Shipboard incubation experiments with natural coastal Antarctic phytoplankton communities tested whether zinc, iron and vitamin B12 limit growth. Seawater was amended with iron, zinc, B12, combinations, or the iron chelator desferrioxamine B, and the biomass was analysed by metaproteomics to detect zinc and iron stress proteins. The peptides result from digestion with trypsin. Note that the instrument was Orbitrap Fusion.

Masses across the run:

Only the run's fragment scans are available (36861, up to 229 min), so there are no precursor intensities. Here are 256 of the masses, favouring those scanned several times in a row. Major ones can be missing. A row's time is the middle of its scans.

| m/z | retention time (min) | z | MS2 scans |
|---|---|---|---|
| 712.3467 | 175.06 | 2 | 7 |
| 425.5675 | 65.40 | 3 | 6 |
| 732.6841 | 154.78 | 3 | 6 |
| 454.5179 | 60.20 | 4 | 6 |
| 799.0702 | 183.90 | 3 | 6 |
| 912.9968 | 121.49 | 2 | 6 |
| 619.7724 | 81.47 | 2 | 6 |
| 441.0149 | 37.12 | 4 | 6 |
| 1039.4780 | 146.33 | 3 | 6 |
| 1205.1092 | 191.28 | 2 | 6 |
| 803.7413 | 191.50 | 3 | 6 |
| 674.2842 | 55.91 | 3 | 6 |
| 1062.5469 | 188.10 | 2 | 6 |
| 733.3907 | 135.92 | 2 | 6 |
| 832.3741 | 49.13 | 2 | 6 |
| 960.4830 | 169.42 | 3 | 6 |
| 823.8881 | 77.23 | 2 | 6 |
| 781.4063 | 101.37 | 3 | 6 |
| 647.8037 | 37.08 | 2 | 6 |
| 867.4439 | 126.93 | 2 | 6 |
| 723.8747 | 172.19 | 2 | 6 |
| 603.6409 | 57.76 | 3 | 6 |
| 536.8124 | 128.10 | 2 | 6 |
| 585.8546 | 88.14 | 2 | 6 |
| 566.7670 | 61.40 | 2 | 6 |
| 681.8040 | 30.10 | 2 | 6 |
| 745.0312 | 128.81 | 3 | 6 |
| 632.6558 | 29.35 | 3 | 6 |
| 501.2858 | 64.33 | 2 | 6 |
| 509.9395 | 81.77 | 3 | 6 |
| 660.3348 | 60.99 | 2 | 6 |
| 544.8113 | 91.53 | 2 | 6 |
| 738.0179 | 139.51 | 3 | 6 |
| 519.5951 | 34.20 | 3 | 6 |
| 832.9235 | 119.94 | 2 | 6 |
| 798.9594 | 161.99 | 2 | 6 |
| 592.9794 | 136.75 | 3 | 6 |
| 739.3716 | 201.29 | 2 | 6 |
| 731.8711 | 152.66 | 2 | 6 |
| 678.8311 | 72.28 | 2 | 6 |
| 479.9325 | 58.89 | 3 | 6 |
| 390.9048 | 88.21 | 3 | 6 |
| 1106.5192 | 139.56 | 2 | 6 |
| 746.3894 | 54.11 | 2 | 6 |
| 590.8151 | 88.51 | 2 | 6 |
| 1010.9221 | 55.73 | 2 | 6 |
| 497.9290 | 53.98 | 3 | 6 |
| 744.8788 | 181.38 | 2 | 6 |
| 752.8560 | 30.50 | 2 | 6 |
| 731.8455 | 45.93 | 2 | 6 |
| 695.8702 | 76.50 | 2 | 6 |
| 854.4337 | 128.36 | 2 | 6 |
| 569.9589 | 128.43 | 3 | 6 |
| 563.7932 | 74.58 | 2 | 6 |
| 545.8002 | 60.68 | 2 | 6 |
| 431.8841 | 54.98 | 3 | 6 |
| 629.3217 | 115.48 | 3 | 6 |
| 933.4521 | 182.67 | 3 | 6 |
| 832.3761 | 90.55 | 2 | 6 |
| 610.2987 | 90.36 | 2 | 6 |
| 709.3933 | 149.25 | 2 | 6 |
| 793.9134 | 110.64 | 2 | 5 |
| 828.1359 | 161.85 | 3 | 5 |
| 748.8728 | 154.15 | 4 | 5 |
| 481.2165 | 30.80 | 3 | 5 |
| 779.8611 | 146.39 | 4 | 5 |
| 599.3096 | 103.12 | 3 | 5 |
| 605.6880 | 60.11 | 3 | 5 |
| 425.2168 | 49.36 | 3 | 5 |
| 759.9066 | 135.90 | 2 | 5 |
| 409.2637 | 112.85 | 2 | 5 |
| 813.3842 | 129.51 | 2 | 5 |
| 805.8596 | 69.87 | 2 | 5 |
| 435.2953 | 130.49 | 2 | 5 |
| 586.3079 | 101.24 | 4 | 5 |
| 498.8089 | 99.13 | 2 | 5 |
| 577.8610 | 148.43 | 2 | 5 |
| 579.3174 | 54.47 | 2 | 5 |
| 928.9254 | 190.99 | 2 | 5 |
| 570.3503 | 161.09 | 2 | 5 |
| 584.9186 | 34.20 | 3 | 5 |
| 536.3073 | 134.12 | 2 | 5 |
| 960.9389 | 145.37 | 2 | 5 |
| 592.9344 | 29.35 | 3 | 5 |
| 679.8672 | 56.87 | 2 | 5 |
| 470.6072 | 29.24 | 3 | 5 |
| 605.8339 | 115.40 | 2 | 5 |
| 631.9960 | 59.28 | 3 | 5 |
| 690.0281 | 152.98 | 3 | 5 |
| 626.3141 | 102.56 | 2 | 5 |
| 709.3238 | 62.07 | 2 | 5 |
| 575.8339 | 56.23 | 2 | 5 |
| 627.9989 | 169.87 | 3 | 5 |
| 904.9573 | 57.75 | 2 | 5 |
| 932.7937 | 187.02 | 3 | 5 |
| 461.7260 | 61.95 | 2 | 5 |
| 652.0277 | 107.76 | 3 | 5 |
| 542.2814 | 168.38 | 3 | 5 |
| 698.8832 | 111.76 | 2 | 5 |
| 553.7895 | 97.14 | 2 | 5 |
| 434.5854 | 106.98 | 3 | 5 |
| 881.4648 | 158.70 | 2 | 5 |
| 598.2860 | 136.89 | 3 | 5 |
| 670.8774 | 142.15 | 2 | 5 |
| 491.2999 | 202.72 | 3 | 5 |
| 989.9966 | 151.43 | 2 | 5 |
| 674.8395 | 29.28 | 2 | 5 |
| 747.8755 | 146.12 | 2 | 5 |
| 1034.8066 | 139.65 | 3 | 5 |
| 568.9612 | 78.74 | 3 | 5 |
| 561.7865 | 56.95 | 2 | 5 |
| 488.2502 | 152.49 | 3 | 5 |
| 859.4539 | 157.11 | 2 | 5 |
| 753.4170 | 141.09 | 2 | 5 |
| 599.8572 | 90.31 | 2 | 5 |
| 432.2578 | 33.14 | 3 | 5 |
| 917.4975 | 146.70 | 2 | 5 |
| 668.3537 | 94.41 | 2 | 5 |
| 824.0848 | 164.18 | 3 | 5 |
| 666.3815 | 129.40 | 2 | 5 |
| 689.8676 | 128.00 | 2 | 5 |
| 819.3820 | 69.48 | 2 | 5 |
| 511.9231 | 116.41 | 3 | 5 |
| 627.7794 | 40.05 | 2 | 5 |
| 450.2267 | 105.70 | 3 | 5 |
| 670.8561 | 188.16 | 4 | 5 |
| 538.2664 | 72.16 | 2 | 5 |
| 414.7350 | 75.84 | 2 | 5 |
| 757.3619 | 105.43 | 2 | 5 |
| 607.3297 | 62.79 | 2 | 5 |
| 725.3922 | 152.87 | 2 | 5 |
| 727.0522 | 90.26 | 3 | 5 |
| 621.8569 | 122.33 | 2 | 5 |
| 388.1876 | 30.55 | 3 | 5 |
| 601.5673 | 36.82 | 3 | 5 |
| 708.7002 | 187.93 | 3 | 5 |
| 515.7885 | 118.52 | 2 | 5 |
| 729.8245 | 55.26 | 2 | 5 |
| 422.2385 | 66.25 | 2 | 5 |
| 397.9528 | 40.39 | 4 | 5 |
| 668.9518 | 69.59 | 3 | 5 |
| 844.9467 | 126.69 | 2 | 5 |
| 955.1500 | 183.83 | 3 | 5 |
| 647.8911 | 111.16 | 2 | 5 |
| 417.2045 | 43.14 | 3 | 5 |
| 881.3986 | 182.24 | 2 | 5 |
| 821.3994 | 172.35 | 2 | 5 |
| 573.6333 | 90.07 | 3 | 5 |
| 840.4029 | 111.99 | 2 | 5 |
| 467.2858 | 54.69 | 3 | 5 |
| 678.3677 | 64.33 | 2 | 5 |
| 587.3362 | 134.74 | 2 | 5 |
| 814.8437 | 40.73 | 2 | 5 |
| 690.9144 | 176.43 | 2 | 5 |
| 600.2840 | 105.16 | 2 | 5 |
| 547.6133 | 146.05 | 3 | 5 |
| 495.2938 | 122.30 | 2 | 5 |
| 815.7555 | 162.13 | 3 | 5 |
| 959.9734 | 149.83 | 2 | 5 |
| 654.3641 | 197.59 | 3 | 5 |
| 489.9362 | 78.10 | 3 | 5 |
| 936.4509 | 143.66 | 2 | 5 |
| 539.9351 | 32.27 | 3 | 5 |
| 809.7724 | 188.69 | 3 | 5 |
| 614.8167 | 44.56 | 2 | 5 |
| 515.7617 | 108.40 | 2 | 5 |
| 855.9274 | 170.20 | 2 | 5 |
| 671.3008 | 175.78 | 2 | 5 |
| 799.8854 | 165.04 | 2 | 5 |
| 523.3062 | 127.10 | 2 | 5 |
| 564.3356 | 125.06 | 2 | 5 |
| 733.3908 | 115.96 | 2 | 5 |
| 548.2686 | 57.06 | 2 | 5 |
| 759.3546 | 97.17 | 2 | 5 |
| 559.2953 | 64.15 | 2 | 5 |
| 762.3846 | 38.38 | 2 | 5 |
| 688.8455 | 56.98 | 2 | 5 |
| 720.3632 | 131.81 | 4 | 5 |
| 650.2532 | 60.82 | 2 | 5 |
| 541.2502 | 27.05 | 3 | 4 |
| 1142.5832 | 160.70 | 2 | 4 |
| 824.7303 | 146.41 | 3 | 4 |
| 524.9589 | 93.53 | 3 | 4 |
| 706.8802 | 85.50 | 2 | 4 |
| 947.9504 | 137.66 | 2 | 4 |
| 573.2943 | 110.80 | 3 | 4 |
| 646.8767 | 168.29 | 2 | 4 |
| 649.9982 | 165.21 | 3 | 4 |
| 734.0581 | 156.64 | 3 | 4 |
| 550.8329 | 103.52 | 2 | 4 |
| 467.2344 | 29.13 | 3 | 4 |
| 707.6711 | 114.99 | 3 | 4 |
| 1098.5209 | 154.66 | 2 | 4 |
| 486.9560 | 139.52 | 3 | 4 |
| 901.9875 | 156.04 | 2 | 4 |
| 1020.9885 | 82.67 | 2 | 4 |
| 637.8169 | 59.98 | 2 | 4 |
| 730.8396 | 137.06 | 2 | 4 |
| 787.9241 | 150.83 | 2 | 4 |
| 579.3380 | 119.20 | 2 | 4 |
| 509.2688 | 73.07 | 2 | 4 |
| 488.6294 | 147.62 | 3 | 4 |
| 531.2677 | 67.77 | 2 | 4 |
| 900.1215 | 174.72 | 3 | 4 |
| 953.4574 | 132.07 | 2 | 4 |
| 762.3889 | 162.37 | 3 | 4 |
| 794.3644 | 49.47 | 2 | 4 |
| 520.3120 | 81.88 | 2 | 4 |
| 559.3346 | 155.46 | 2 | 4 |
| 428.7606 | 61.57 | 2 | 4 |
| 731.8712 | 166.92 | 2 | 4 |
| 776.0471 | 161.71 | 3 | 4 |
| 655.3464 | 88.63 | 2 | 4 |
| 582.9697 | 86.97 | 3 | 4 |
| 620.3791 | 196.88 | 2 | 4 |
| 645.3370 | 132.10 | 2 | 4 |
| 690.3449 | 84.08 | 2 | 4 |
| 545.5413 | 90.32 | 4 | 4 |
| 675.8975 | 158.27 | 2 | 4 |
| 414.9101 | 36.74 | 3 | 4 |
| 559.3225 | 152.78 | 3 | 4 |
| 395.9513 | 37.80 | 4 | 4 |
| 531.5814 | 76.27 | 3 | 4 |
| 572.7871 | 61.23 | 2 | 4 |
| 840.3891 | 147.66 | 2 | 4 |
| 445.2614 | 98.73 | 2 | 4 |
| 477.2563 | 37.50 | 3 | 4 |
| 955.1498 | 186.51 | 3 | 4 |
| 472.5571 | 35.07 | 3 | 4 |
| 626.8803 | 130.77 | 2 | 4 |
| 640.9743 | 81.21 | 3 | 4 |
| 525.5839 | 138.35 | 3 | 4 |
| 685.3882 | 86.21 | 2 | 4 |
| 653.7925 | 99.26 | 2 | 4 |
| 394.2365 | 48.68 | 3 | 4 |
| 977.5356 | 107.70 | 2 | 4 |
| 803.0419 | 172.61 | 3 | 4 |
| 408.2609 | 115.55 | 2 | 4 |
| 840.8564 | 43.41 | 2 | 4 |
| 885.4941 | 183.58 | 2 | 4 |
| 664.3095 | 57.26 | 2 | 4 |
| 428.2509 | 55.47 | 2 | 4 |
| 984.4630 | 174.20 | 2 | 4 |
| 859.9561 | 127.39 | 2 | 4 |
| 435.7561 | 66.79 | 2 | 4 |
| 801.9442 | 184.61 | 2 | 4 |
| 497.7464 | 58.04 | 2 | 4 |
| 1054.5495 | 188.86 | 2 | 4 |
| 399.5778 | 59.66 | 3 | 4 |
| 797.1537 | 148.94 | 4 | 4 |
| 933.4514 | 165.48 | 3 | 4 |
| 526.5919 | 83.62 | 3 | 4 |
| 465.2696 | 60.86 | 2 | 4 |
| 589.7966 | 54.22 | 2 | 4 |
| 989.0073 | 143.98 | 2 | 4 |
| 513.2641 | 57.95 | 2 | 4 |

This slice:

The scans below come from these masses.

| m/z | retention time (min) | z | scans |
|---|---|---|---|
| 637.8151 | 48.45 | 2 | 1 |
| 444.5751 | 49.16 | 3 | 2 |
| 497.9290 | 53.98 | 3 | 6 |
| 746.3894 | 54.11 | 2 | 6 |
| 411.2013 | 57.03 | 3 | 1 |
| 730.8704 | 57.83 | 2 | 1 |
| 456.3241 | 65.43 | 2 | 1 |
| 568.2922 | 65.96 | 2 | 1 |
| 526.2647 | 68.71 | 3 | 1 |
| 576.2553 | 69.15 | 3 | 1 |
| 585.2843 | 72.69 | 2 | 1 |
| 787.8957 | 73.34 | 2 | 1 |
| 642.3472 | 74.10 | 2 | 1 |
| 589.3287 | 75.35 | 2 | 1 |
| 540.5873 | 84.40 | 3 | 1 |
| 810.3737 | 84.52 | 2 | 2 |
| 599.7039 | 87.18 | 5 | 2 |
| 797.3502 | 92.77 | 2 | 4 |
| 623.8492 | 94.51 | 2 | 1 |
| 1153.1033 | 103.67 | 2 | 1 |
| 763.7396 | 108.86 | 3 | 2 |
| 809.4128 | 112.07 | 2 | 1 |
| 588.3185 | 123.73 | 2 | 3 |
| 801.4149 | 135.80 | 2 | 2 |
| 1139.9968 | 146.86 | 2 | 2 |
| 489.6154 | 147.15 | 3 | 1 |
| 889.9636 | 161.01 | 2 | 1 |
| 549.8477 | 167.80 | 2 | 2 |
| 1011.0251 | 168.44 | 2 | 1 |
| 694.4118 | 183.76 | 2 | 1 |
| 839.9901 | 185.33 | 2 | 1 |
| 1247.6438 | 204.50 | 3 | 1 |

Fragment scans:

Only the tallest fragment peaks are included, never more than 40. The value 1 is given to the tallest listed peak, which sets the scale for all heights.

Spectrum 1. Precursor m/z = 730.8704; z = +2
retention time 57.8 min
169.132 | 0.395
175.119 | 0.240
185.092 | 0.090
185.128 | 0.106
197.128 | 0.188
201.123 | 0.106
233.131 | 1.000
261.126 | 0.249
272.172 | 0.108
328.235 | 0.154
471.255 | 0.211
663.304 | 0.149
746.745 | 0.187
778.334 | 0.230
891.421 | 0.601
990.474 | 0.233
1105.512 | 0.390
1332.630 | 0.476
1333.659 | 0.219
Peptide call: KGGIDVIDNEASSR
How sure: 99%
Competing matches: none close
Explained peaks: 175.119 [y1] | 471.255 [b5] | 663.304 [y6] | 778.334 [y7] | 891.421 [y8] | 990.474 [y9] | 1105.512 [y10] | 1332.630 [y13]

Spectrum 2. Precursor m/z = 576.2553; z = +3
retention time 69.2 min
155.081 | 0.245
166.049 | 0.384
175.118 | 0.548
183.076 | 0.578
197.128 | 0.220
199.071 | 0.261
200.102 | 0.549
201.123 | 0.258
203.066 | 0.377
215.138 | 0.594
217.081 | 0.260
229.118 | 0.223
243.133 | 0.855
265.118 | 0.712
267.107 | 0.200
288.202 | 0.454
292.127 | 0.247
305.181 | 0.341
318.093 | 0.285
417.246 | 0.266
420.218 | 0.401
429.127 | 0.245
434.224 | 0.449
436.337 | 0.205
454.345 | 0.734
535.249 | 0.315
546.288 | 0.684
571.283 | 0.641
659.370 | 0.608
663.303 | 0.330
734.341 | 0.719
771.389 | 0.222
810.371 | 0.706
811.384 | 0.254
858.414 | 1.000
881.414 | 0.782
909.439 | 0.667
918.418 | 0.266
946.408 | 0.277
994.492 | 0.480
Peptide call: AQSDDSELFYHEGTK
How sure: 99%
Competing matches: none close
Explained peaks: 183.076 [b2-NH3] | 200.102 [b2] | 305.181 [y3] | 318.093 [internal SDD] | 434.224 [y4] | 571.283 [y5] | 663.303 [y11²⁺] | 734.341 [y6] | 881.414 [y7] | 994.492 [y8]

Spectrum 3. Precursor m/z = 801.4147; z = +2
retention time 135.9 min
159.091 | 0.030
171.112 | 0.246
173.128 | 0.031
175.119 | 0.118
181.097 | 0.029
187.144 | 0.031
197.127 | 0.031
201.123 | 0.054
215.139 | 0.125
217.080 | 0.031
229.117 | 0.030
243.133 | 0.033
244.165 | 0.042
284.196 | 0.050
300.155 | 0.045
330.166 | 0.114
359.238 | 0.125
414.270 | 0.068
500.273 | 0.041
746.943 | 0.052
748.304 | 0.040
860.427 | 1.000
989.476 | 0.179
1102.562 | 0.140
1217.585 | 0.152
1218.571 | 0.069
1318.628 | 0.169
Peptide call: AVLTDLEPGTMDAIR
How sure: 99%
Competing matches: none close
Explained peaks: 171.112 [b2] | 175.119 [y1] | 187.144 [internal LT-CO] | 197.127 [internal LT-H2O] | 201.123 [internal DL-CO] | 215.139 [internal LT] | 217.080 [internal TD] | 229.117 [internal DL] | 243.133 [internal LE] | 284.196 [b3] | 300.155 [internal DAI] | 330.166 [internal LTD] | 359.238 [y3] | 500.273 [b5] | 860.427 [y8] | 989.476 [y9] | 1102.562 [y10] | 1217.585 [y11] | 1318.628 [y12]

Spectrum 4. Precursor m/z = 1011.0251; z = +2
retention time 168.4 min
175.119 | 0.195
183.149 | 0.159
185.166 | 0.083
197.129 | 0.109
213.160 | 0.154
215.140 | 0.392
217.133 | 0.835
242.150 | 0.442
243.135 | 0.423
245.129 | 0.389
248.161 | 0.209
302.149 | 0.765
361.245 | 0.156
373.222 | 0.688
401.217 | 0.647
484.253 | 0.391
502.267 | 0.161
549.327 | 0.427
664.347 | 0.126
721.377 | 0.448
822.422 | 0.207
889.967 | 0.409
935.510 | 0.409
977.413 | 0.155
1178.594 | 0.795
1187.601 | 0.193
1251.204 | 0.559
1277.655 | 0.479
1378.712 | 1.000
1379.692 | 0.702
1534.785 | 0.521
Peptide call: LEPFGVTVNELTGDSTLTK
How sure: 99%
Competing matches: none close
Explained peaks: 215.140 [a2] | 217.133 [internal PF-CO] | 243.135 [b2] | 245.129 [internal PF] | 248.161 [y2] | 302.149 [internal PFG] | 361.245 [y3] | 401.217 [internal PFGV] | 502.267 [internal PFGVT] | 549.327 [y5] | 664.347 [y6] | 721.377 [y7] | 822.422 [y8] | 889.967 [y17²⁺] | 935.510 [y9] | 1178.594 [y11] | 1277.655 [y12] | 1378.712 [y13] | 1534.785 [y15]

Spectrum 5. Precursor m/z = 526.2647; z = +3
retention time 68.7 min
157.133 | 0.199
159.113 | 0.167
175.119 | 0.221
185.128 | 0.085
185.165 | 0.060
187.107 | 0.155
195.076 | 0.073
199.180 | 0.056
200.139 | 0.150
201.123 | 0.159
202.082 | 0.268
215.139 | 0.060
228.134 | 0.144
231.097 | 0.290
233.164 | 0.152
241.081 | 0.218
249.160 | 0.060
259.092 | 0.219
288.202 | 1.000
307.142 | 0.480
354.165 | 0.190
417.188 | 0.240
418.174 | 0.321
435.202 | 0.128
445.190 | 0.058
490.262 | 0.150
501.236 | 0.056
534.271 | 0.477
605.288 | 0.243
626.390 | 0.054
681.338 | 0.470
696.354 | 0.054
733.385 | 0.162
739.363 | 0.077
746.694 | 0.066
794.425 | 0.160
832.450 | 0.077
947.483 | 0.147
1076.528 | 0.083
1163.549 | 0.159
Peptide call: VSNLSEDVKDSDLR
How sure: 99%
Competing matches: none close
Explained peaks: 159.113 [a2] | 175.119 [y1] | 187.107 [b2] | 288.202 [y2] | 445.190 [internal LSED] | 490.262 [y4] | 605.288 [y5] | 733.385 [y6] | 739.363 [y13²⁺] | 832.450 [y7] | 947.483 [y8] | 1076.528 [y9] | 1163.549 [y10]

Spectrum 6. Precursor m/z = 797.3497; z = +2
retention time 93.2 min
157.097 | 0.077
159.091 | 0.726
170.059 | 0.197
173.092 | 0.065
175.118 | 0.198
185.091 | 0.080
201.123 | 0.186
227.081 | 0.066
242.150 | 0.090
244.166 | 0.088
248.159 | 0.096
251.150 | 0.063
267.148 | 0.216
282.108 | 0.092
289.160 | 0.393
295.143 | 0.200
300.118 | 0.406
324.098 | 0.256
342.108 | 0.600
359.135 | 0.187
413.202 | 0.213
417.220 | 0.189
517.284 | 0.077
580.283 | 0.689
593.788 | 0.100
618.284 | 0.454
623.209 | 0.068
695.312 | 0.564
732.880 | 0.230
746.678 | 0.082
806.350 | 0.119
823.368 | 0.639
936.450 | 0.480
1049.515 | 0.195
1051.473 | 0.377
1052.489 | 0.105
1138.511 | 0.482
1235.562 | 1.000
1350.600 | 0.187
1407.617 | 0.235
Peptide call: WGDPSDLQDYQGGR
How sure: 99%
Competing matches: none close
Explained peaks: 157.097 [internal PS-CO] | 159.091 [immonium W] | 175.118 [y1] | 185.091 [internal PS] | 242.150 [internal LQ] | 282.108 [internal DPS-H2O] | 289.160 [y3] | 300.118 [internal DPS] | 359.135 [b3] | 413.202 [internal PSDL] | 417.220 [y4] | 580.283 [y5] | 618.284 [y11²⁺] | 695.312 [y6] | 806.350 [y7-NH3] | 823.368 [y7] | 936.450 [y8] | 1051.473 [y9] | 1138.511 [y10] | 1235.562 [y11] | 1350.600 [y12] | 1407.617 [y13]

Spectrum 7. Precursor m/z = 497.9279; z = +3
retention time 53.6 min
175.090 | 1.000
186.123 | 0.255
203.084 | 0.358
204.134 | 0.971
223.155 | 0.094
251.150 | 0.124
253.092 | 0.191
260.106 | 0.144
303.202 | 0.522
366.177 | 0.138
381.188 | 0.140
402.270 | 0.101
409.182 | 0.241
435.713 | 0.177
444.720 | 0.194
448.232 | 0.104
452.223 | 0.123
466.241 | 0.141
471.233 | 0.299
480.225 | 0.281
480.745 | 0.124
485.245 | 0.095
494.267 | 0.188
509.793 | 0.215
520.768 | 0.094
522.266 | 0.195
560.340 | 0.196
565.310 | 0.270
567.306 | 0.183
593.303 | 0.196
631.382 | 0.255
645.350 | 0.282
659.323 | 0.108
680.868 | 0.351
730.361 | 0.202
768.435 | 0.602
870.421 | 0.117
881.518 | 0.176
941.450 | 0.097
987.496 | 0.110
Peptide call: MAGVDHIHAGTVVGK
How sure: 99%
Competing matches: none close
Explained peaks: 175.090 [a2] | 186.123 [y2-H2O] | 203.084 [b2] | 204.134 [y2] | 223.155 [internal HI-CO] | 251.150 [internal HI] | 253.092 [internal DH] | 260.106 [b3] | 303.202 [y3] | 366.177 [internal DHI] | 402.270 [y4] | 409.182 [internal GVDH] | 509.793 [y10²⁺] | 560.340 [y6] | 567.306 [y11²⁺] | 631.382 [y7] | 645.350 [y13²⁺] | 680.868 [y14²⁺] | 768.435 [y8] | 881.518 [y9]

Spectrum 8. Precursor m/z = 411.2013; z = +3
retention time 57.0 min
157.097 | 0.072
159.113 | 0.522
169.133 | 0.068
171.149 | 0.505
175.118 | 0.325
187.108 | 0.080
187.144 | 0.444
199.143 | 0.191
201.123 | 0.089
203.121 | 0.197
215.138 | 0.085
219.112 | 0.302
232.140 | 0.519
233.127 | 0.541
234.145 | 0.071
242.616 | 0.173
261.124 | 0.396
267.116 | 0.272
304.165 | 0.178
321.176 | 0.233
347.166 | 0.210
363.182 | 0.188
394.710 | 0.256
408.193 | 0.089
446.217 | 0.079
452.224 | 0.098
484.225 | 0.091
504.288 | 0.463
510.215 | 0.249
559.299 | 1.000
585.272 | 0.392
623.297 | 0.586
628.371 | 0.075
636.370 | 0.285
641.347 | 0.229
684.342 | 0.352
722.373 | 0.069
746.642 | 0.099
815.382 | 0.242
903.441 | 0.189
Peptide call: GVPYMVTHDGR
How sure: 99%
Competing matches: none close
Explained peaks: 157.097 [b2] | 175.118 [y1] | 232.140 [y2] | 242.616 [y4²⁺] | 347.166 [y3] | 408.193 [y7²⁺] | 484.225 [y4] | 585.272 [y5] | 684.342 [y6] | 815.382 [y7]

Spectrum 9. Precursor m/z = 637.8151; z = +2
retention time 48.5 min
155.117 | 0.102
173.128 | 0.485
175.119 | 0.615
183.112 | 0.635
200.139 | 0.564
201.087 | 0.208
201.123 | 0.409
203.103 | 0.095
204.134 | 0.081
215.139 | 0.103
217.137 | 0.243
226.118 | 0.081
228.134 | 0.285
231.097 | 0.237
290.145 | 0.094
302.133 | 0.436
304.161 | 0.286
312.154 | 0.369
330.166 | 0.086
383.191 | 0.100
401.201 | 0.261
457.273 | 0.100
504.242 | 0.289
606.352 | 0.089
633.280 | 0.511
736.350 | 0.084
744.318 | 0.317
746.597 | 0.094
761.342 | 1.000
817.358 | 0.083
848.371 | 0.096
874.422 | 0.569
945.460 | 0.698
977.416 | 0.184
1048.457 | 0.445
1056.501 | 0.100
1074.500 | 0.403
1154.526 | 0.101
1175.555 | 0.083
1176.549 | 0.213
Peptide call: VTEAIQEAEER
How sure: 99%
Competing matches: none close
Explained peaks: 173.128 [a2] | 175.119 [y1] | 183.112 [b2-H2O] | 201.087 [internal EA] | 201.123 [b2] | 203.103 [internal TE-CO] | 231.097 [internal TE] | 302.133 [internal TEA] | 304.161 [y2] | 312.154 [b3-H2O] | 330.166 [b3] | 383.191 [b4-H2O] | 401.201 [b4] | 504.242 [y4] | 633.280 [y5] | 744.318 [y6-NH3] | 761.342 [y6] | 874.422 [y7] | 945.460 [y8] | 1056.501 [y9-H2O] | 1074.500 [y9] | 1175.555 [y10]

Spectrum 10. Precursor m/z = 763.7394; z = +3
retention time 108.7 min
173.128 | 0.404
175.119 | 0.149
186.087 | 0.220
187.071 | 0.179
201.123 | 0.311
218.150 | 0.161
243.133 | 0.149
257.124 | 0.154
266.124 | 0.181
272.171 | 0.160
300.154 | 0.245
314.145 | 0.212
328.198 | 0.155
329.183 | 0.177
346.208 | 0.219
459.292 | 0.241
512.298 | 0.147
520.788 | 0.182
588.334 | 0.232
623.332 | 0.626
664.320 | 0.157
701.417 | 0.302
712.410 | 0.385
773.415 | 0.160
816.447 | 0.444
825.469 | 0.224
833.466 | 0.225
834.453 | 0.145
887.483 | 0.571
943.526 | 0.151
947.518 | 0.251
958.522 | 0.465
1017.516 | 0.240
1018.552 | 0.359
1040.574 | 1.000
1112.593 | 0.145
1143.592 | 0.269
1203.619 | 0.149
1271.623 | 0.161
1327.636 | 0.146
Peptide call: IMIHQPLGGAQGQAADIEIQAK
How sure: 99%
Competing matches: none close
Explained peaks: 186.087 [internal QG] | 187.071 [internal AD] | 201.123 [y2-NH3] | 218.150 [y2] | 243.133 [internal IE] | 257.124 [internal GAQ] | 266.124 [internal HQ] | 300.154 [internal ADI] | 314.145 [internal QGQ] | 328.198 [y3-H2O] | 329.183 [y3-NH3] | 346.208 [y3] | 459.292 [y4] | 588.334 [y5] | 623.332 [b5] | 701.417 [y6] | 816.447 [y7] | 833.466 [b7] | 887.483 [y8] | 947.518 [b9] | 958.522 [y9] | 1018.552 [b10] | 1143.592 [y11] | 1203.619 [b12]

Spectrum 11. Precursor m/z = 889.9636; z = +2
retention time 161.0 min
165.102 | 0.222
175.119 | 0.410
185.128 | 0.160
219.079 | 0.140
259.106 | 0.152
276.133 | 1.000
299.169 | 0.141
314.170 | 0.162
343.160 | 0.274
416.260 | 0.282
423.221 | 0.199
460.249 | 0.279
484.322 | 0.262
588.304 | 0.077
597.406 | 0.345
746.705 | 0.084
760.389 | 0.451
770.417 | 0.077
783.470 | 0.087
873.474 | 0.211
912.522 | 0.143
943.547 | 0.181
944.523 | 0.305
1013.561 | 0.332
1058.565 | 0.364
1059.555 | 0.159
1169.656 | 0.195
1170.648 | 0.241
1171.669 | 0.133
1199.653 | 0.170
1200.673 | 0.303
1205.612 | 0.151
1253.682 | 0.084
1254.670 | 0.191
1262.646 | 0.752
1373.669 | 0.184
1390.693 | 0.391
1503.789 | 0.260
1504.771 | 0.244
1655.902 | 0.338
Peptide call: FQIQGFNAISNVGLDR
How sure: 99%
Competing matches: none close
Explained peaks: 175.119 [y1] | 185.128 [internal AI] | 259.106 [b2-NH3] | 276.133 [b2] | 299.169 [internal IQG] | 460.249 [y4] | 760.389 [y7] | 873.474 [y8] | 944.523 [y9] | 1058.565 [y10] | 1205.612 [y11] | 1262.646 [y12] | 1373.669 [y13-NH3] | 1390.693 [y13] | 1503.789 [y14]

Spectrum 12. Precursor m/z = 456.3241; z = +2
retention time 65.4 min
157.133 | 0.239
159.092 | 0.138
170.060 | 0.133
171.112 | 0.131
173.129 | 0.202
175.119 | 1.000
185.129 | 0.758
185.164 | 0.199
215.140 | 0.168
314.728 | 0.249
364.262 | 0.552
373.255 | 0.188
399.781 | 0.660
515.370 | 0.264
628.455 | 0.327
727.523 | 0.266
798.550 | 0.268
Peptide call: IAVLKIVR
How sure: 55%
Competing matches: IAVLK[Methyl]VVR (30%)
More than one peptide fits the precursor and some of the fragments.
Explained peaks (best match): 157.133 [a2] | 171.112 [internal AV] | 175.119 [y1] | 185.129 [b2] | 314.728 [y5²⁺] | 364.262 [y6²⁺] | 399.781 [y7²⁺] | 515.370 [y4] | 628.455 [y5] | 727.523 [y6] | 798.550 [y7]

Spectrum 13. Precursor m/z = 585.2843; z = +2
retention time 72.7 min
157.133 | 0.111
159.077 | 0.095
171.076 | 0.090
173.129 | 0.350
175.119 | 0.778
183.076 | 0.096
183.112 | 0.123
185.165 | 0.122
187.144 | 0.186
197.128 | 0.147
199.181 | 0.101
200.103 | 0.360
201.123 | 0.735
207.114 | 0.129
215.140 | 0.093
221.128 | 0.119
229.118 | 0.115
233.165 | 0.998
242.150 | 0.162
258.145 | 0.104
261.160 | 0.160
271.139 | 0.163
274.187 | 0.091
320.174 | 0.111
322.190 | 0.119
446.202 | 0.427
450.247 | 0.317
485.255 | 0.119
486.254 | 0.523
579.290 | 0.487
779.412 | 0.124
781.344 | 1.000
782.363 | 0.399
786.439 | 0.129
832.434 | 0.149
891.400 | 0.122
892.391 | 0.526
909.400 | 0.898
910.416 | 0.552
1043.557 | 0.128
Peptide call: FLQSDEQFR
How sure: 95%
Competing matches: none close
Explained peaks: 175.119 [y1] | 233.165 [a2] | 242.150 [internal LQ] | 261.160 [b2] | 322.190 [y2] | 446.202 [y7-H2O²⁺] | 450.247 [y3] | 579.290 [y4] | 781.344 [y6] | 891.400 [y7-H2O] | 892.391 [y7-NH3] | 909.400 [y7]

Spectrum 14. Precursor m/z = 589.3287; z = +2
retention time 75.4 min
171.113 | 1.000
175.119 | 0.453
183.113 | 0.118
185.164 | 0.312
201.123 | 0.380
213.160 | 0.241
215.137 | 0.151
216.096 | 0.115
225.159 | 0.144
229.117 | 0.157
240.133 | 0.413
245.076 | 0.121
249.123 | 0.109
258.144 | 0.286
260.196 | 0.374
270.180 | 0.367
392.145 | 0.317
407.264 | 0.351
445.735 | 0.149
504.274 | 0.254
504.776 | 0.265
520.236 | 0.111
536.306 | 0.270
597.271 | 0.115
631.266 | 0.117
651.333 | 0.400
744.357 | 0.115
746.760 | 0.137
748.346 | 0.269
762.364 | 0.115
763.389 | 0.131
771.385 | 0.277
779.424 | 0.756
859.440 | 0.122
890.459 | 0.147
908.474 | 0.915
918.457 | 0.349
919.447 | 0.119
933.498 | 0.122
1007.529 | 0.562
Peptide call: GLVEKDEFIK
How sure: 99%
Competing matches: none close
Explained peaks: 171.113 [b2] | 185.164 [internal LV-CO] | 201.123 [internal VE-CO] | 213.160 [internal LV] | 229.117 [internal VE] | 240.133 [internal EK-H2O] | 245.076 [internal DE] | 258.144 [internal EK] | 260.196 [y2] | 270.180 [b3] | 392.145 [internal DEF] | 407.264 [y3] | 445.735 [y7-H2O²⁺] | 504.274 [y8²⁺] | 504.776 [y8²⁺ 13C] | 520.236 [internal KDEF] | 536.306 [y4] | 651.333 [y5] | 771.385 [b7] | 779.424 [y6] | 890.459 [y7-H2O] | 908.474 [y7] | 918.457 [b8] | 1007.529 [y8]

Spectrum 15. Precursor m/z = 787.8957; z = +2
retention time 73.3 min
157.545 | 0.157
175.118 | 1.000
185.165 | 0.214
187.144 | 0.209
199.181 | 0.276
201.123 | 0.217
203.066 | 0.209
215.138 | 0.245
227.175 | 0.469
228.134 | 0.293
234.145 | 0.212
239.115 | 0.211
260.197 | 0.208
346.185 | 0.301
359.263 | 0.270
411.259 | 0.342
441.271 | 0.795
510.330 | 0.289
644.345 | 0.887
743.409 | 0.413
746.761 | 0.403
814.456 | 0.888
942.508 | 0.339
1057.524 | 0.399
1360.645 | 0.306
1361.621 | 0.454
Peptide call: ITSDTDQAVNALNGR
How sure: 99%
Competing matches: none close
Explained peaks: 175.118 [y1] | 187.144 [a2] | 203.066 [internal SD] | 215.138 [b2] | 228.134 [internal LN] | 346.185 [y3] | 644.345 [y6] | 743.409 [y7] | 814.456 [y8] | 942.508 [y9] | 1057.524 [y10] | 1360.645 [y13]

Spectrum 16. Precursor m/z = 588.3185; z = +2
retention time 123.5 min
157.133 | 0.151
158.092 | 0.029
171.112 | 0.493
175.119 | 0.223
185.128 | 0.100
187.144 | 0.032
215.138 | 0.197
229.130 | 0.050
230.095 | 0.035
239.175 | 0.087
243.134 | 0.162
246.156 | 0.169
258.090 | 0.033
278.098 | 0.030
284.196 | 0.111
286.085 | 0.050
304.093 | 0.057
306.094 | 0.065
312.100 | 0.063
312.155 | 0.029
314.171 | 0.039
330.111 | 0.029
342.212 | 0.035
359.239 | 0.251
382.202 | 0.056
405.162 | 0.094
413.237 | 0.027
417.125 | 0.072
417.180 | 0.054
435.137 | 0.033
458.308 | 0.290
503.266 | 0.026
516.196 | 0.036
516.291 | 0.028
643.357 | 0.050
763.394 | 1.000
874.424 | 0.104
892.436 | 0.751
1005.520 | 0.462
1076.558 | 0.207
Peptide call: VALEC[Propionamide]MVLAR
How sure: 70%
Competing matches: none close
Explained peaks: 157.133 [internal AL-CO] | 158.092 [y1-NH3] | 171.112 [b2] | 175.119 [y1] | 185.128 [internal AL] | 215.138 [internal LE-CO] | 229.130 [y2-NH3] | 243.134 [internal LE] | 246.156 [y2] | 278.098 [internal C[Propionamide]M-CO] | 284.196 [b3] | 286.085 [internal EC[Propionamide]-H2O] | 304.093 [internal EC[Propionamide]] | 306.094 [internal C[Propionamide]M] | 314.171 [internal ALE] | 342.212 [y3-NH3] | 359.239 [y3] | 382.202 [y6²⁺] | 405.162 [internal C[Propionamide]MV] | 413.237 [b4] | 417.125 [internal EC[Propionamide]M-H2O] | 417.180 [internal LEC[Propionamide]] | 435.137 [internal EC[Propionamide]M] | 458.308 [y4] | 503.266 [y8²⁺] | 763.394 [y6] | 874.424 [y7-H2O] | 892.436 [y7] | 1005.520 [y8] | 1076.558 [y9]

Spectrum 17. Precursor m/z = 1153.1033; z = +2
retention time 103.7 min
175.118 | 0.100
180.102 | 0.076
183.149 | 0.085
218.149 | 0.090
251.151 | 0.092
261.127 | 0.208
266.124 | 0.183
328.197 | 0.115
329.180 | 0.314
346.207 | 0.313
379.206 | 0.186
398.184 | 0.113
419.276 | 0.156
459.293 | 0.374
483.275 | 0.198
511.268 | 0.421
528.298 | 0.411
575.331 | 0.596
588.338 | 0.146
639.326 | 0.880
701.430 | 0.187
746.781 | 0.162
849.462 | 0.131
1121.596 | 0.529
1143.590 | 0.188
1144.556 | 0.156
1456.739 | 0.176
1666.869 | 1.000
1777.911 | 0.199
Relative to scan 10, the neutral mass is about 16.00 Da heavier. Recurring here: scan 10's y2, y3, y4, y5 and y11. Shifted by that mass: that scan's b5 to 639.326, b7 to 849.462.
Peptide call: IM[Oxidation]IHQPLGGAQGQAADIEIQAK
How sure: 90%
Competing matches: none close
Explained peaks: 218.149 [y2] | 251.151 [internal IH] | 261.127 [b2] | 266.124 [internal HQ] | 328.197 [y3-H2O] | 329.180 [y3-NH3] | 346.207 [y3] | 379.206 [internal IHQ] | 398.184 [internal M[Oxidation]IH] | 459.293 [y4] | 483.275 [a4] | 511.268 [b4] | 575.331 [b5-CH4SO] | 588.338 [y5] | 639.326 [b5] | 849.462 [b7] | 1143.590 [y11] | 1456.739 [y15] | 1666.869 [y17] | 1777.911 [y18-NH3]

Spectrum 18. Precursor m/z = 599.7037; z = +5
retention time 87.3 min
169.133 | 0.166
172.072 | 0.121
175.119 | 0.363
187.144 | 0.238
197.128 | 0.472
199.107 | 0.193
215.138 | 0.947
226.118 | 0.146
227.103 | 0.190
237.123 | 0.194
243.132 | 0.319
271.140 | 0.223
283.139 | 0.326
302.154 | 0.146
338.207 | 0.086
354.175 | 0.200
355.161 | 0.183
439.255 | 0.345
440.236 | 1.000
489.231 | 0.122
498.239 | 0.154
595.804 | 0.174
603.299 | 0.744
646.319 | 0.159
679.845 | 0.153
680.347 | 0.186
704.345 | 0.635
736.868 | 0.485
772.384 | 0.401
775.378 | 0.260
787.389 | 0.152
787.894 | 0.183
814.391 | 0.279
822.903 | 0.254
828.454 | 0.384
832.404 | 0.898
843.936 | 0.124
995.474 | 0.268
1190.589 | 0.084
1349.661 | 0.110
Peptide call: ELLTPEQYNKPHPVPANAYGATYGAHR
How sure: 90%
Competing matches: none close
Explained peaks: 169.133 [internal PV-CO] | 175.119 [y1] | 197.128 [internal PV] | 199.107 [internal TP] | 215.138 [a2] | 227.103 [internal PE] | 243.132 [b2] | 283.139 [internal PAN] | 302.154 [y5²⁺] | 338.207 [b3-H2O] | 354.175 [internal PANA] | 355.161 [internal PEQ] | 439.255 [b4-H2O] | 440.236 [y4] | 489.231 [y9-H2O²⁺] | 498.239 [y9²⁺] | 603.299 [y5] | 704.345 [y6] | 775.378 [y7] | 814.391 [y22³⁺] | 832.404 [y8] | 995.474 [y9]

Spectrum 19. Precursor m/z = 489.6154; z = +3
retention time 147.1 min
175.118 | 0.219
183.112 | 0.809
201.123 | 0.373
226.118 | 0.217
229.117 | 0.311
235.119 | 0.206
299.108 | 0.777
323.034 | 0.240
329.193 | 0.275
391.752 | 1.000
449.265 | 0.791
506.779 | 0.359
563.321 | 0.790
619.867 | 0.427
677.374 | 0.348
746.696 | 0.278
Peptide call: LDILDDALIRPGR
How sure: 35%
Competing matches: IDLIDDALLRPGR (30%); IDILDDALLRPGR (30%)
Leucine and isoleucine cannot be told apart here.
Explained peaks (best match): 175.118 [y1] | 201.123 [a2] | 229.117 [b2] | 329.193 [y3] | 391.752 [y7²⁺] | 449.265 [y8²⁺] | 506.779 [y9²⁺] | 563.321 [y10²⁺] | 619.867 [y11²⁺] | 677.374 [y12²⁺]

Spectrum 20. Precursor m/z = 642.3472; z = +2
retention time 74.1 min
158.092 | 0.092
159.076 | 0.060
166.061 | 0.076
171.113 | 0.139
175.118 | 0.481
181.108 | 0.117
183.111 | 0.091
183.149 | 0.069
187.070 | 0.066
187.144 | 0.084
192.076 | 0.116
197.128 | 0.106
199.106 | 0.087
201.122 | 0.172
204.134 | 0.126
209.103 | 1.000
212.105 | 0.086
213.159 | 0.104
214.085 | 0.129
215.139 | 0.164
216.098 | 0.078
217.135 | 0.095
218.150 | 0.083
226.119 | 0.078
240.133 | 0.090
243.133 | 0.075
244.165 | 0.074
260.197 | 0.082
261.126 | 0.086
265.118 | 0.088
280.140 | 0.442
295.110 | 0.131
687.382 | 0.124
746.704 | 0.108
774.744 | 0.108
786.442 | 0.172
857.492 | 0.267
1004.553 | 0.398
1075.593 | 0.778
Peptide call: AHAFAVVEAVNR
How sure: 98%
Competing matches: none close
Explained peaks: 158.092 [y1-NH3] | 171.113 [internal AV] | 175.118 [y1] | 181.108 [a2] | 209.103 [b2] | 280.140 [b3] | 687.382 [y6] | 786.442 [y7] | 857.492 [y8] | 1004.553 [y9] | 1075.593 [y10]

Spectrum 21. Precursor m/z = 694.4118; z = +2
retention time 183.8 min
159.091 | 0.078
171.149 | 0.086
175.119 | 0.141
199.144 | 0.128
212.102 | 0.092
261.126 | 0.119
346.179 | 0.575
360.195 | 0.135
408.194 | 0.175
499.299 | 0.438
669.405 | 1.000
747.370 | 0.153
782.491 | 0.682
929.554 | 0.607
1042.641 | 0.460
Peptide call: VVM[Oxidation]LFLGLPNIR
How sure: 99%
Competing matches: none close
Explained peaks: 171.149 [a2] | 175.119 [y1] | 199.144 [b2] | 212.102 [internal PN] | 261.126 [internal M[Oxidation]L] | 346.179 [b3] | 360.195 [internal VM[Oxidation]L] | 408.194 [internal M[Oxidation]LF] | 499.299 [y4] | 669.405 [y6] | 782.491 [y7] | 929.554 [y8] | 1042.641 [y9]

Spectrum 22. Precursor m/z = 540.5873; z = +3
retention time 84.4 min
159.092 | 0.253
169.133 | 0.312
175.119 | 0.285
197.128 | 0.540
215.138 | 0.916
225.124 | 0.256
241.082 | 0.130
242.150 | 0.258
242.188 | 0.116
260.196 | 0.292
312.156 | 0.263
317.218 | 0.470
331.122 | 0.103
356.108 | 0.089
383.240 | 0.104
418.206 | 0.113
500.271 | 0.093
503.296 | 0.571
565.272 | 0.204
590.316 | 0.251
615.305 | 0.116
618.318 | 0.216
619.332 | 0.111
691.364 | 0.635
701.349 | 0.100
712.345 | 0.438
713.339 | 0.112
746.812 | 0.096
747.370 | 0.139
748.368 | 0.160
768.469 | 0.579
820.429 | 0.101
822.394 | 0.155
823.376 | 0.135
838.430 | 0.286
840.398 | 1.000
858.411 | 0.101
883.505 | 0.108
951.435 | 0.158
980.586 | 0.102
Peptide call: LKEEDEEEDWGLK
How sure: 99%
Competing matches: none close
Explained peaks: 159.092 [immonium W] | 242.188 [b2] | 260.196 [y2] | 317.218 [y3] | 500.271 [b4] | 503.296 [y4] | 615.305 [b5] | 618.318 [y5] | 747.370 [y6] | 858.411 [y7-H2O]

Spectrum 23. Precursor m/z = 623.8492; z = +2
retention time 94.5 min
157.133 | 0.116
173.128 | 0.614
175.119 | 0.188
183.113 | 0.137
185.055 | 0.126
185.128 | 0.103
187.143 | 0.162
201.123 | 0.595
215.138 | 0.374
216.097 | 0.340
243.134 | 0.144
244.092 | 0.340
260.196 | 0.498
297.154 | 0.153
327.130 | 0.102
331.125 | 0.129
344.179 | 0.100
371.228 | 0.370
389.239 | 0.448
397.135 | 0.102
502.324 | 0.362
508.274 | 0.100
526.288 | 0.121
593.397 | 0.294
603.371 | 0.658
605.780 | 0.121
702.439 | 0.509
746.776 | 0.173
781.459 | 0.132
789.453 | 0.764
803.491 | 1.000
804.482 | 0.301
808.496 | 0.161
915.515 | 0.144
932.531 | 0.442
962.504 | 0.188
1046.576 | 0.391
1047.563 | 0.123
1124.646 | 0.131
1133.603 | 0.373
Peptide call: LSNETVTIELK
How sure: 99%
Competing matches: none close
Explained peaks: 173.128 [a2] | 183.113 [b2-H2O] | 187.143 [internal TI-CO] | 201.123 [b2] | 215.138 [internal TI] | 216.097 [internal NE-CO] | 243.134 [internal IE] | 244.092 [internal NE] | 260.196 [y2] | 297.154 [b3-H2O] | 331.125 [internal SNE] | 344.179 [internal TIE] | 371.228 [y3-H2O] | 389.239 [y3] | 502.324 [y4] | 603.371 [y5] | 702.439 [y6] | 803.491 [y7] | 932.531 [y8] | 1046.576 [y9] | 1133.603 [y10]

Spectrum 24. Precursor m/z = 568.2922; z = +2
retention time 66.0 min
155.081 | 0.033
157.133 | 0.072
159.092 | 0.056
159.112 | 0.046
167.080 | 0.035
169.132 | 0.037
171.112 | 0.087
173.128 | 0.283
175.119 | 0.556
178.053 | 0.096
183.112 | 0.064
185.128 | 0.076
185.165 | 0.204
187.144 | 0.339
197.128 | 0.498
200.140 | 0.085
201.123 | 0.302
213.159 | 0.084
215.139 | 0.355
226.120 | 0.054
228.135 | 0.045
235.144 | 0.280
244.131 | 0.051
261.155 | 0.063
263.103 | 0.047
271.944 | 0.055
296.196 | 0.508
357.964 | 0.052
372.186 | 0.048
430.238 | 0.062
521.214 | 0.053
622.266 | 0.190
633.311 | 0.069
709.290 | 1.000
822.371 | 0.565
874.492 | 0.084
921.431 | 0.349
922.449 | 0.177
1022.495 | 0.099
Peptide call: LTVLSTAC[Carbamidomethyl]DR
How sure: 99%
Competing matches: none close
Explained peaks: 173.128 [internal TV-CO] | 175.119 [y1] | 183.112 [internal TV-H2O] | 185.165 [internal VL-CO] | 187.144 [a2] | 197.128 [b2-H2O] | 201.123 [internal TV] | 213.159 [internal VL] | 215.139 [b2] | 296.196 [b3-H2O] | 521.214 [y4] | 622.266 [y5] | 709.290 [y6] | 822.371 [y7] | 921.431 [y8] | 1022.495 [y9]

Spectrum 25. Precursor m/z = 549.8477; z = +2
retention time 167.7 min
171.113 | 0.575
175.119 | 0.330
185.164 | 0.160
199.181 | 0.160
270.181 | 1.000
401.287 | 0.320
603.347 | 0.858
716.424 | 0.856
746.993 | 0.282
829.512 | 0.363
Peptide call: GIVLISDIIR
How sure: 99%
Competing matches: none close
Explained peaks: 171.113 [b2] | 175.119 [y1] | 270.181 [b3] | 401.287 [y3] | 603.347 [y5] | 716.424 [y6] | 829.512 [y7]

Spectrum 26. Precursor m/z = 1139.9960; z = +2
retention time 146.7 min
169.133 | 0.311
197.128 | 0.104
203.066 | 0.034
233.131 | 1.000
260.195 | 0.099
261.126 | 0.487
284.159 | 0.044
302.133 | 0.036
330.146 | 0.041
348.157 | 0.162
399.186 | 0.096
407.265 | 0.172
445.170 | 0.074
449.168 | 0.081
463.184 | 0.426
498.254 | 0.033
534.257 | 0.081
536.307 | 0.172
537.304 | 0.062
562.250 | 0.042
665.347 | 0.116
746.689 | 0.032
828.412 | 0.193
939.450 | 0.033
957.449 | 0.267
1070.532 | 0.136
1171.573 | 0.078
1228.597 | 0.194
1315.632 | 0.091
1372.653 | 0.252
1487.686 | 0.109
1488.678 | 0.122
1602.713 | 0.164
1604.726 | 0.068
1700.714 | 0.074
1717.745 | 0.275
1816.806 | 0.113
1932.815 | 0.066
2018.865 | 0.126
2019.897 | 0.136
Peptide call: M[Oxidation]ISDVDDDESGTIGYEEFLK
How sure: 99%
Competing matches: none close
Explained peaks: 197.128 [b2-CH4SO] | 203.066 [internal SD] | 233.131 [a2] | 260.195 [y2] | 261.126 [b2] | 284.159 [b3-CH4SO] | 302.133 [internal SDV] | 330.146 [b3-H2O] | 348.157 [b3] | 399.186 [b4-CH4SO] | 407.265 [y3] | 445.170 [b4-H2O] | 463.184 [b4] | 498.254 [b5-CH4SO] | 534.257 [a5] | 536.307 [y4] | 562.250 [b5] | 665.347 [y5] | 828.412 [y6] | 1372.653 [y12] | 1487.686 [y13] | 1488.678 [y13 13C] | 1602.713 [y14] | 1700.714 [y15-NH3] | 1717.745 [y15] | 1816.806 [y16] | 2018.865 [y18]

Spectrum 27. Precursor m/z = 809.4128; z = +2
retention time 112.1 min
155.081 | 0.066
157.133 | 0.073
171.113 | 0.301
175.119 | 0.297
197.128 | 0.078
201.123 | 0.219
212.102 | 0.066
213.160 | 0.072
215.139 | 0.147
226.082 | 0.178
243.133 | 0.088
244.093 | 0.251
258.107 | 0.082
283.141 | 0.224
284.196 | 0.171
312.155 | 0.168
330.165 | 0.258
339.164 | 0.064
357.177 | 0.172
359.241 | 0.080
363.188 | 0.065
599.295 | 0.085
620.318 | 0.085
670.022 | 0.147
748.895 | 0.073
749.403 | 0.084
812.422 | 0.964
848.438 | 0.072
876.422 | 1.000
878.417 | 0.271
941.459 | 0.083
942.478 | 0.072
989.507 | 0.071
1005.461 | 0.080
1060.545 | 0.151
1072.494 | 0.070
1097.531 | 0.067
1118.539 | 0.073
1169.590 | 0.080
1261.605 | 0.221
Against scan 3, the neutral mass is about 16.00 Da heavier. Shared peaks include that scan's b2, b3, y1 and y3. Moved by the same mass: scan 3's y8 to 876.422, y9 to 1005.461, y10 to 1118.539.
Peptide call: AVLTDLEPGTM[Oxidation]DAIR
How sure: 98%
Competing matches: none close
Explained peaks: 171.113 [b2] | 175.119 [y1] | 284.196 [b3] | 312.155 [internal LTD-H2O] | 330.165 [internal LTD] | 359.241 [y3] | 812.422 [y8-CH4SO] | 876.422 [y8] | 1005.461 [y9] | 1118.539 [y10]

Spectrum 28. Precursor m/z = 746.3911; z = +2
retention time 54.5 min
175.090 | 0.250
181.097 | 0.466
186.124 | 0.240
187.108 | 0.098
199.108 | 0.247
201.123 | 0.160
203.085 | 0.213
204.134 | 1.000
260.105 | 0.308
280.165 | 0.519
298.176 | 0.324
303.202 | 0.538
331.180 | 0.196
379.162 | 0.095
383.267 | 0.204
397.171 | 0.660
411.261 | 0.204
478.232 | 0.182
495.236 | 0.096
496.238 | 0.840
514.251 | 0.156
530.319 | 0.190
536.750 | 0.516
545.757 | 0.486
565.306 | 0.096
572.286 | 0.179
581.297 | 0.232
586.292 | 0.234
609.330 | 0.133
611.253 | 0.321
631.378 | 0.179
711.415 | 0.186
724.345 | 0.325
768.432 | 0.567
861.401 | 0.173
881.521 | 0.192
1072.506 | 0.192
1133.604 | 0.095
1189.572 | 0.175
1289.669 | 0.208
The same neutral mass as scan 7, in a different charge state. Shared peaks include scan 7's b2, b3, y2, y3, y7, y8 and y9.
Peptide call: MAGVDHIHAGTVVGK
How sure: 99%
Competing matches: none close
Explained peaks: 175.090 [a2] | 186.124 [y2-H2O] | 187.108 [y2-NH3] | 201.123 [internal TV] | 203.085 [b2] | 204.134 [y2] | 260.105 [b3] | 303.202 [y3] | 495.236 [b10²⁺] | 536.750 [b11-H2O²⁺] | 545.757 [b11²⁺] | 586.292 [b12-H2O²⁺] | 611.253 [b6] | 631.378 [y7] | 724.345 [b7] | 768.432 [y8] | 861.401 [b8] | 881.521 [y9] | 1072.506 [b11-H2O] | 1133.604 [y11] | 1189.572 [b12]

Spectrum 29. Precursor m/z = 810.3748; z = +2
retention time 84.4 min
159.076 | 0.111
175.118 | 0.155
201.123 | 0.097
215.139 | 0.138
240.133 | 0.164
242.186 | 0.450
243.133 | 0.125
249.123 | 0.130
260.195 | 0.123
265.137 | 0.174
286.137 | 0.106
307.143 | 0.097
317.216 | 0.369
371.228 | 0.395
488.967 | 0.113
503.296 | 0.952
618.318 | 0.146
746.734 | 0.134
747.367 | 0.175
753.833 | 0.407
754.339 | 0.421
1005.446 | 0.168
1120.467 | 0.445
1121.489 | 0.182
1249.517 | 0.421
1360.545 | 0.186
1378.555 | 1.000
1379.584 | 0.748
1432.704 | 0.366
Same neutral mass as scan 22, in a different charge state and at about the same time. Recurring here: that scan's b2, y2, y3, y4, y5 and y6.
Peptide call: LKEEDEEEDWGLK
How sure: 99%
Competing matches: none close
Explained peaks: 242.186 [b2] | 260.195 [y2] | 317.216 [y3] | 371.228 [b3] | 503.296 [y4] | 618.318 [y5] | 747.367 [y6] | 753.833 [y12²⁺] | 754.339 [y12²⁺ 13C] | 1005.446 [y8] | 1120.467 [y9] | 1249.517 [y10] | 1360.545 [b11] | 1378.555 [y11]

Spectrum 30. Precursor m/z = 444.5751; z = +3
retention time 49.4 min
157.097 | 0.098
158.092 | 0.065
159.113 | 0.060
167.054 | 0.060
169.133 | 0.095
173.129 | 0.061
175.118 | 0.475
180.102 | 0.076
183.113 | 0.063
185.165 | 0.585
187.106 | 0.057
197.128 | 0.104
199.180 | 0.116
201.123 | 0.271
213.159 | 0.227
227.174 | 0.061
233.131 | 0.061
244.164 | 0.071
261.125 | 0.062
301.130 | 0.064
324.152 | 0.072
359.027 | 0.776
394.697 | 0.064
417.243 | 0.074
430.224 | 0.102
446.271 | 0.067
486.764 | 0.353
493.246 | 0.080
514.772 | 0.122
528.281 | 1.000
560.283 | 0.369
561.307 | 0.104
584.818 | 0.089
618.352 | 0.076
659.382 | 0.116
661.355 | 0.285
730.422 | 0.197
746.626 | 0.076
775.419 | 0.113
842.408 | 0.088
Peptide call: VIM[Oxidation]LAQEEARR
How sure: 90%
Competing matches: none close
Explained peaks: 158.092 [y1-NH3] | 175.118 [y1] | 185.165 [a2] | 213.159 [b2] | 430.224 [y7²⁺] | 486.764 [y8²⁺] | 528.281 [y9-CH4SO²⁺] | 560.283 [y9²⁺] | 842.408 [y7-NH3]

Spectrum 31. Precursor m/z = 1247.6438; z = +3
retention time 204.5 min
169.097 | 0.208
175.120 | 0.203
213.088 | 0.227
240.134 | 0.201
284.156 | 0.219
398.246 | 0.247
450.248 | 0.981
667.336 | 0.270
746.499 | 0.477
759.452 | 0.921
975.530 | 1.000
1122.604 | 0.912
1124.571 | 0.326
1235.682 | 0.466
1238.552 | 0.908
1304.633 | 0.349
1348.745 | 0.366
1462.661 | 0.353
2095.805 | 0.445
Peptide call: VDPAAAAALAAGDGPSVPDAM[Oxidation]SPTQLLLFSEPLVFQR isolated at M+2
How sure: 45%
Competing matches: VDPAAAAALAAGDGPSVPDAMSP[Oxidation]TQLLLFSEPLVFQR isolated at M+2 (5%); VDPAAAAALAAGDGP[Oxidation]SVPDAMSPTQLLLFSEPLVFQR isolated at M+2 (5%); VDPAAAAALAAGDGPSVP[Oxidation]DAMSPTQLLLFSEPLVFQR isolated at M+2 (5%)
The doubt is over which residue is modified.
Explained peaks (best match): 169.097 [internal PA] | 175.120 [y1] | 213.088 [internal DP] | 240.134 [internal PAA] | 450.248 [y3] | 667.336 [b8] | 759.452 [y6] | 975.530 [y8] | 1122.604 [y9] | 1235.682 [y10]

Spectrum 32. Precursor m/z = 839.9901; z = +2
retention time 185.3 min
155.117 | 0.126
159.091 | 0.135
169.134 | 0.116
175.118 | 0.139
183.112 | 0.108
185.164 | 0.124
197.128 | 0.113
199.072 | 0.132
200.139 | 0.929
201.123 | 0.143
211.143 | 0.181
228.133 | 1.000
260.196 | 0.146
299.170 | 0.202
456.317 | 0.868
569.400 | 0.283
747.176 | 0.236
Peptide call: NIAENNLELVLPVLK
How sure: 90%
Competing matches: none close
Explained peaks: 169.134 [internal PV-CO] | 197.128 [internal PV] | 200.139 [a2] | 211.143 [internal LP] | 228.133 [b2] | 260.196 [y2] | 299.170 [b3] | 456.317 [y4] | 569.400 [y5]

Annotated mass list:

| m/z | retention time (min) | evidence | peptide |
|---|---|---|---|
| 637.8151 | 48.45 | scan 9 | VTEAIQEAEER |
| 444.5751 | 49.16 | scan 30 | VIM[Oxidation]LAQEEARR |
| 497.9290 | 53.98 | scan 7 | MAGVDHIHAGTVVGK |
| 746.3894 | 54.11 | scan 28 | MAGVDHIHAGTVVGK |
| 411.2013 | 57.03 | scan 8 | GVPYMVTHDGR |
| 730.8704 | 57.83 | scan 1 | KGGIDVIDNEASSR |
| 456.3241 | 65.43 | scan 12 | IAVLKIVR (uncertain) |
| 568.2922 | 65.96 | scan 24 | LTVLSTAC[Carbamidomethyl]DR |
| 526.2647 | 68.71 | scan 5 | VSNLSEDVKDSDLR |
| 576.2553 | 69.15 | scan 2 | AQSDDSELFYHEGTK |
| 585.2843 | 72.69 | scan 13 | FLQSDEQFR |
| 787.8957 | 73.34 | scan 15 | ITSDTDQAVNALNGR |
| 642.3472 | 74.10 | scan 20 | AHAFAVVEAVNR |
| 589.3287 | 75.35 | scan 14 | GLVEKDEFIK |
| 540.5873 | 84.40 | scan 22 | LKEEDEEEDWGLK |
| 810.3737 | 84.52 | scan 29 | LKEEDEEEDWGLK |
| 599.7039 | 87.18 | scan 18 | ELLTPEQYNKPHPVPANAYGATYGAHR |
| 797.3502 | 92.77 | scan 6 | WGDPSDLQDYQGGR |
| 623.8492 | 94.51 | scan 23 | LSNETVTIELK |
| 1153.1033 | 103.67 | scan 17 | IM[Oxidation]IHQPLGGAQGQAADIEIQAK |
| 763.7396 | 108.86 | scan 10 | IMIHQPLGGAQGQAADIEIQAK |
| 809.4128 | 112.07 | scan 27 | AVLTDLEPGTM[Oxidation]DAIR |
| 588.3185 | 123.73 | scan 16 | VALEC[Propionamide]MVLAR (uncertain) |
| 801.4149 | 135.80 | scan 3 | AVLTDLEPGTMDAIR |
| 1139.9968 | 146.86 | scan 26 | M[Oxidation]ISDVDDDESGTIGYEEFLK |
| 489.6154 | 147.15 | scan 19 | LDILDDALIRPGR (I or L uncertain) |
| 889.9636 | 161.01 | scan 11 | FQIQGFNAISNVGLDR |
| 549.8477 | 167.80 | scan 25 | GIVLISDIIR |
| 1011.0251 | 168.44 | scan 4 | LEPFGVTVNELTGDSTLTK |
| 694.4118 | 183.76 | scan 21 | VVM[Oxidation]LFLGLPNIR |
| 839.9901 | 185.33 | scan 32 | NIAENNLELVLPVLK |
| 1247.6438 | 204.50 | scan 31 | VDPAAAAALAAGDGPSVPDAM[Oxidation]SPTQLLLFSEPLVFQR isolated at M+2 (only a guess) |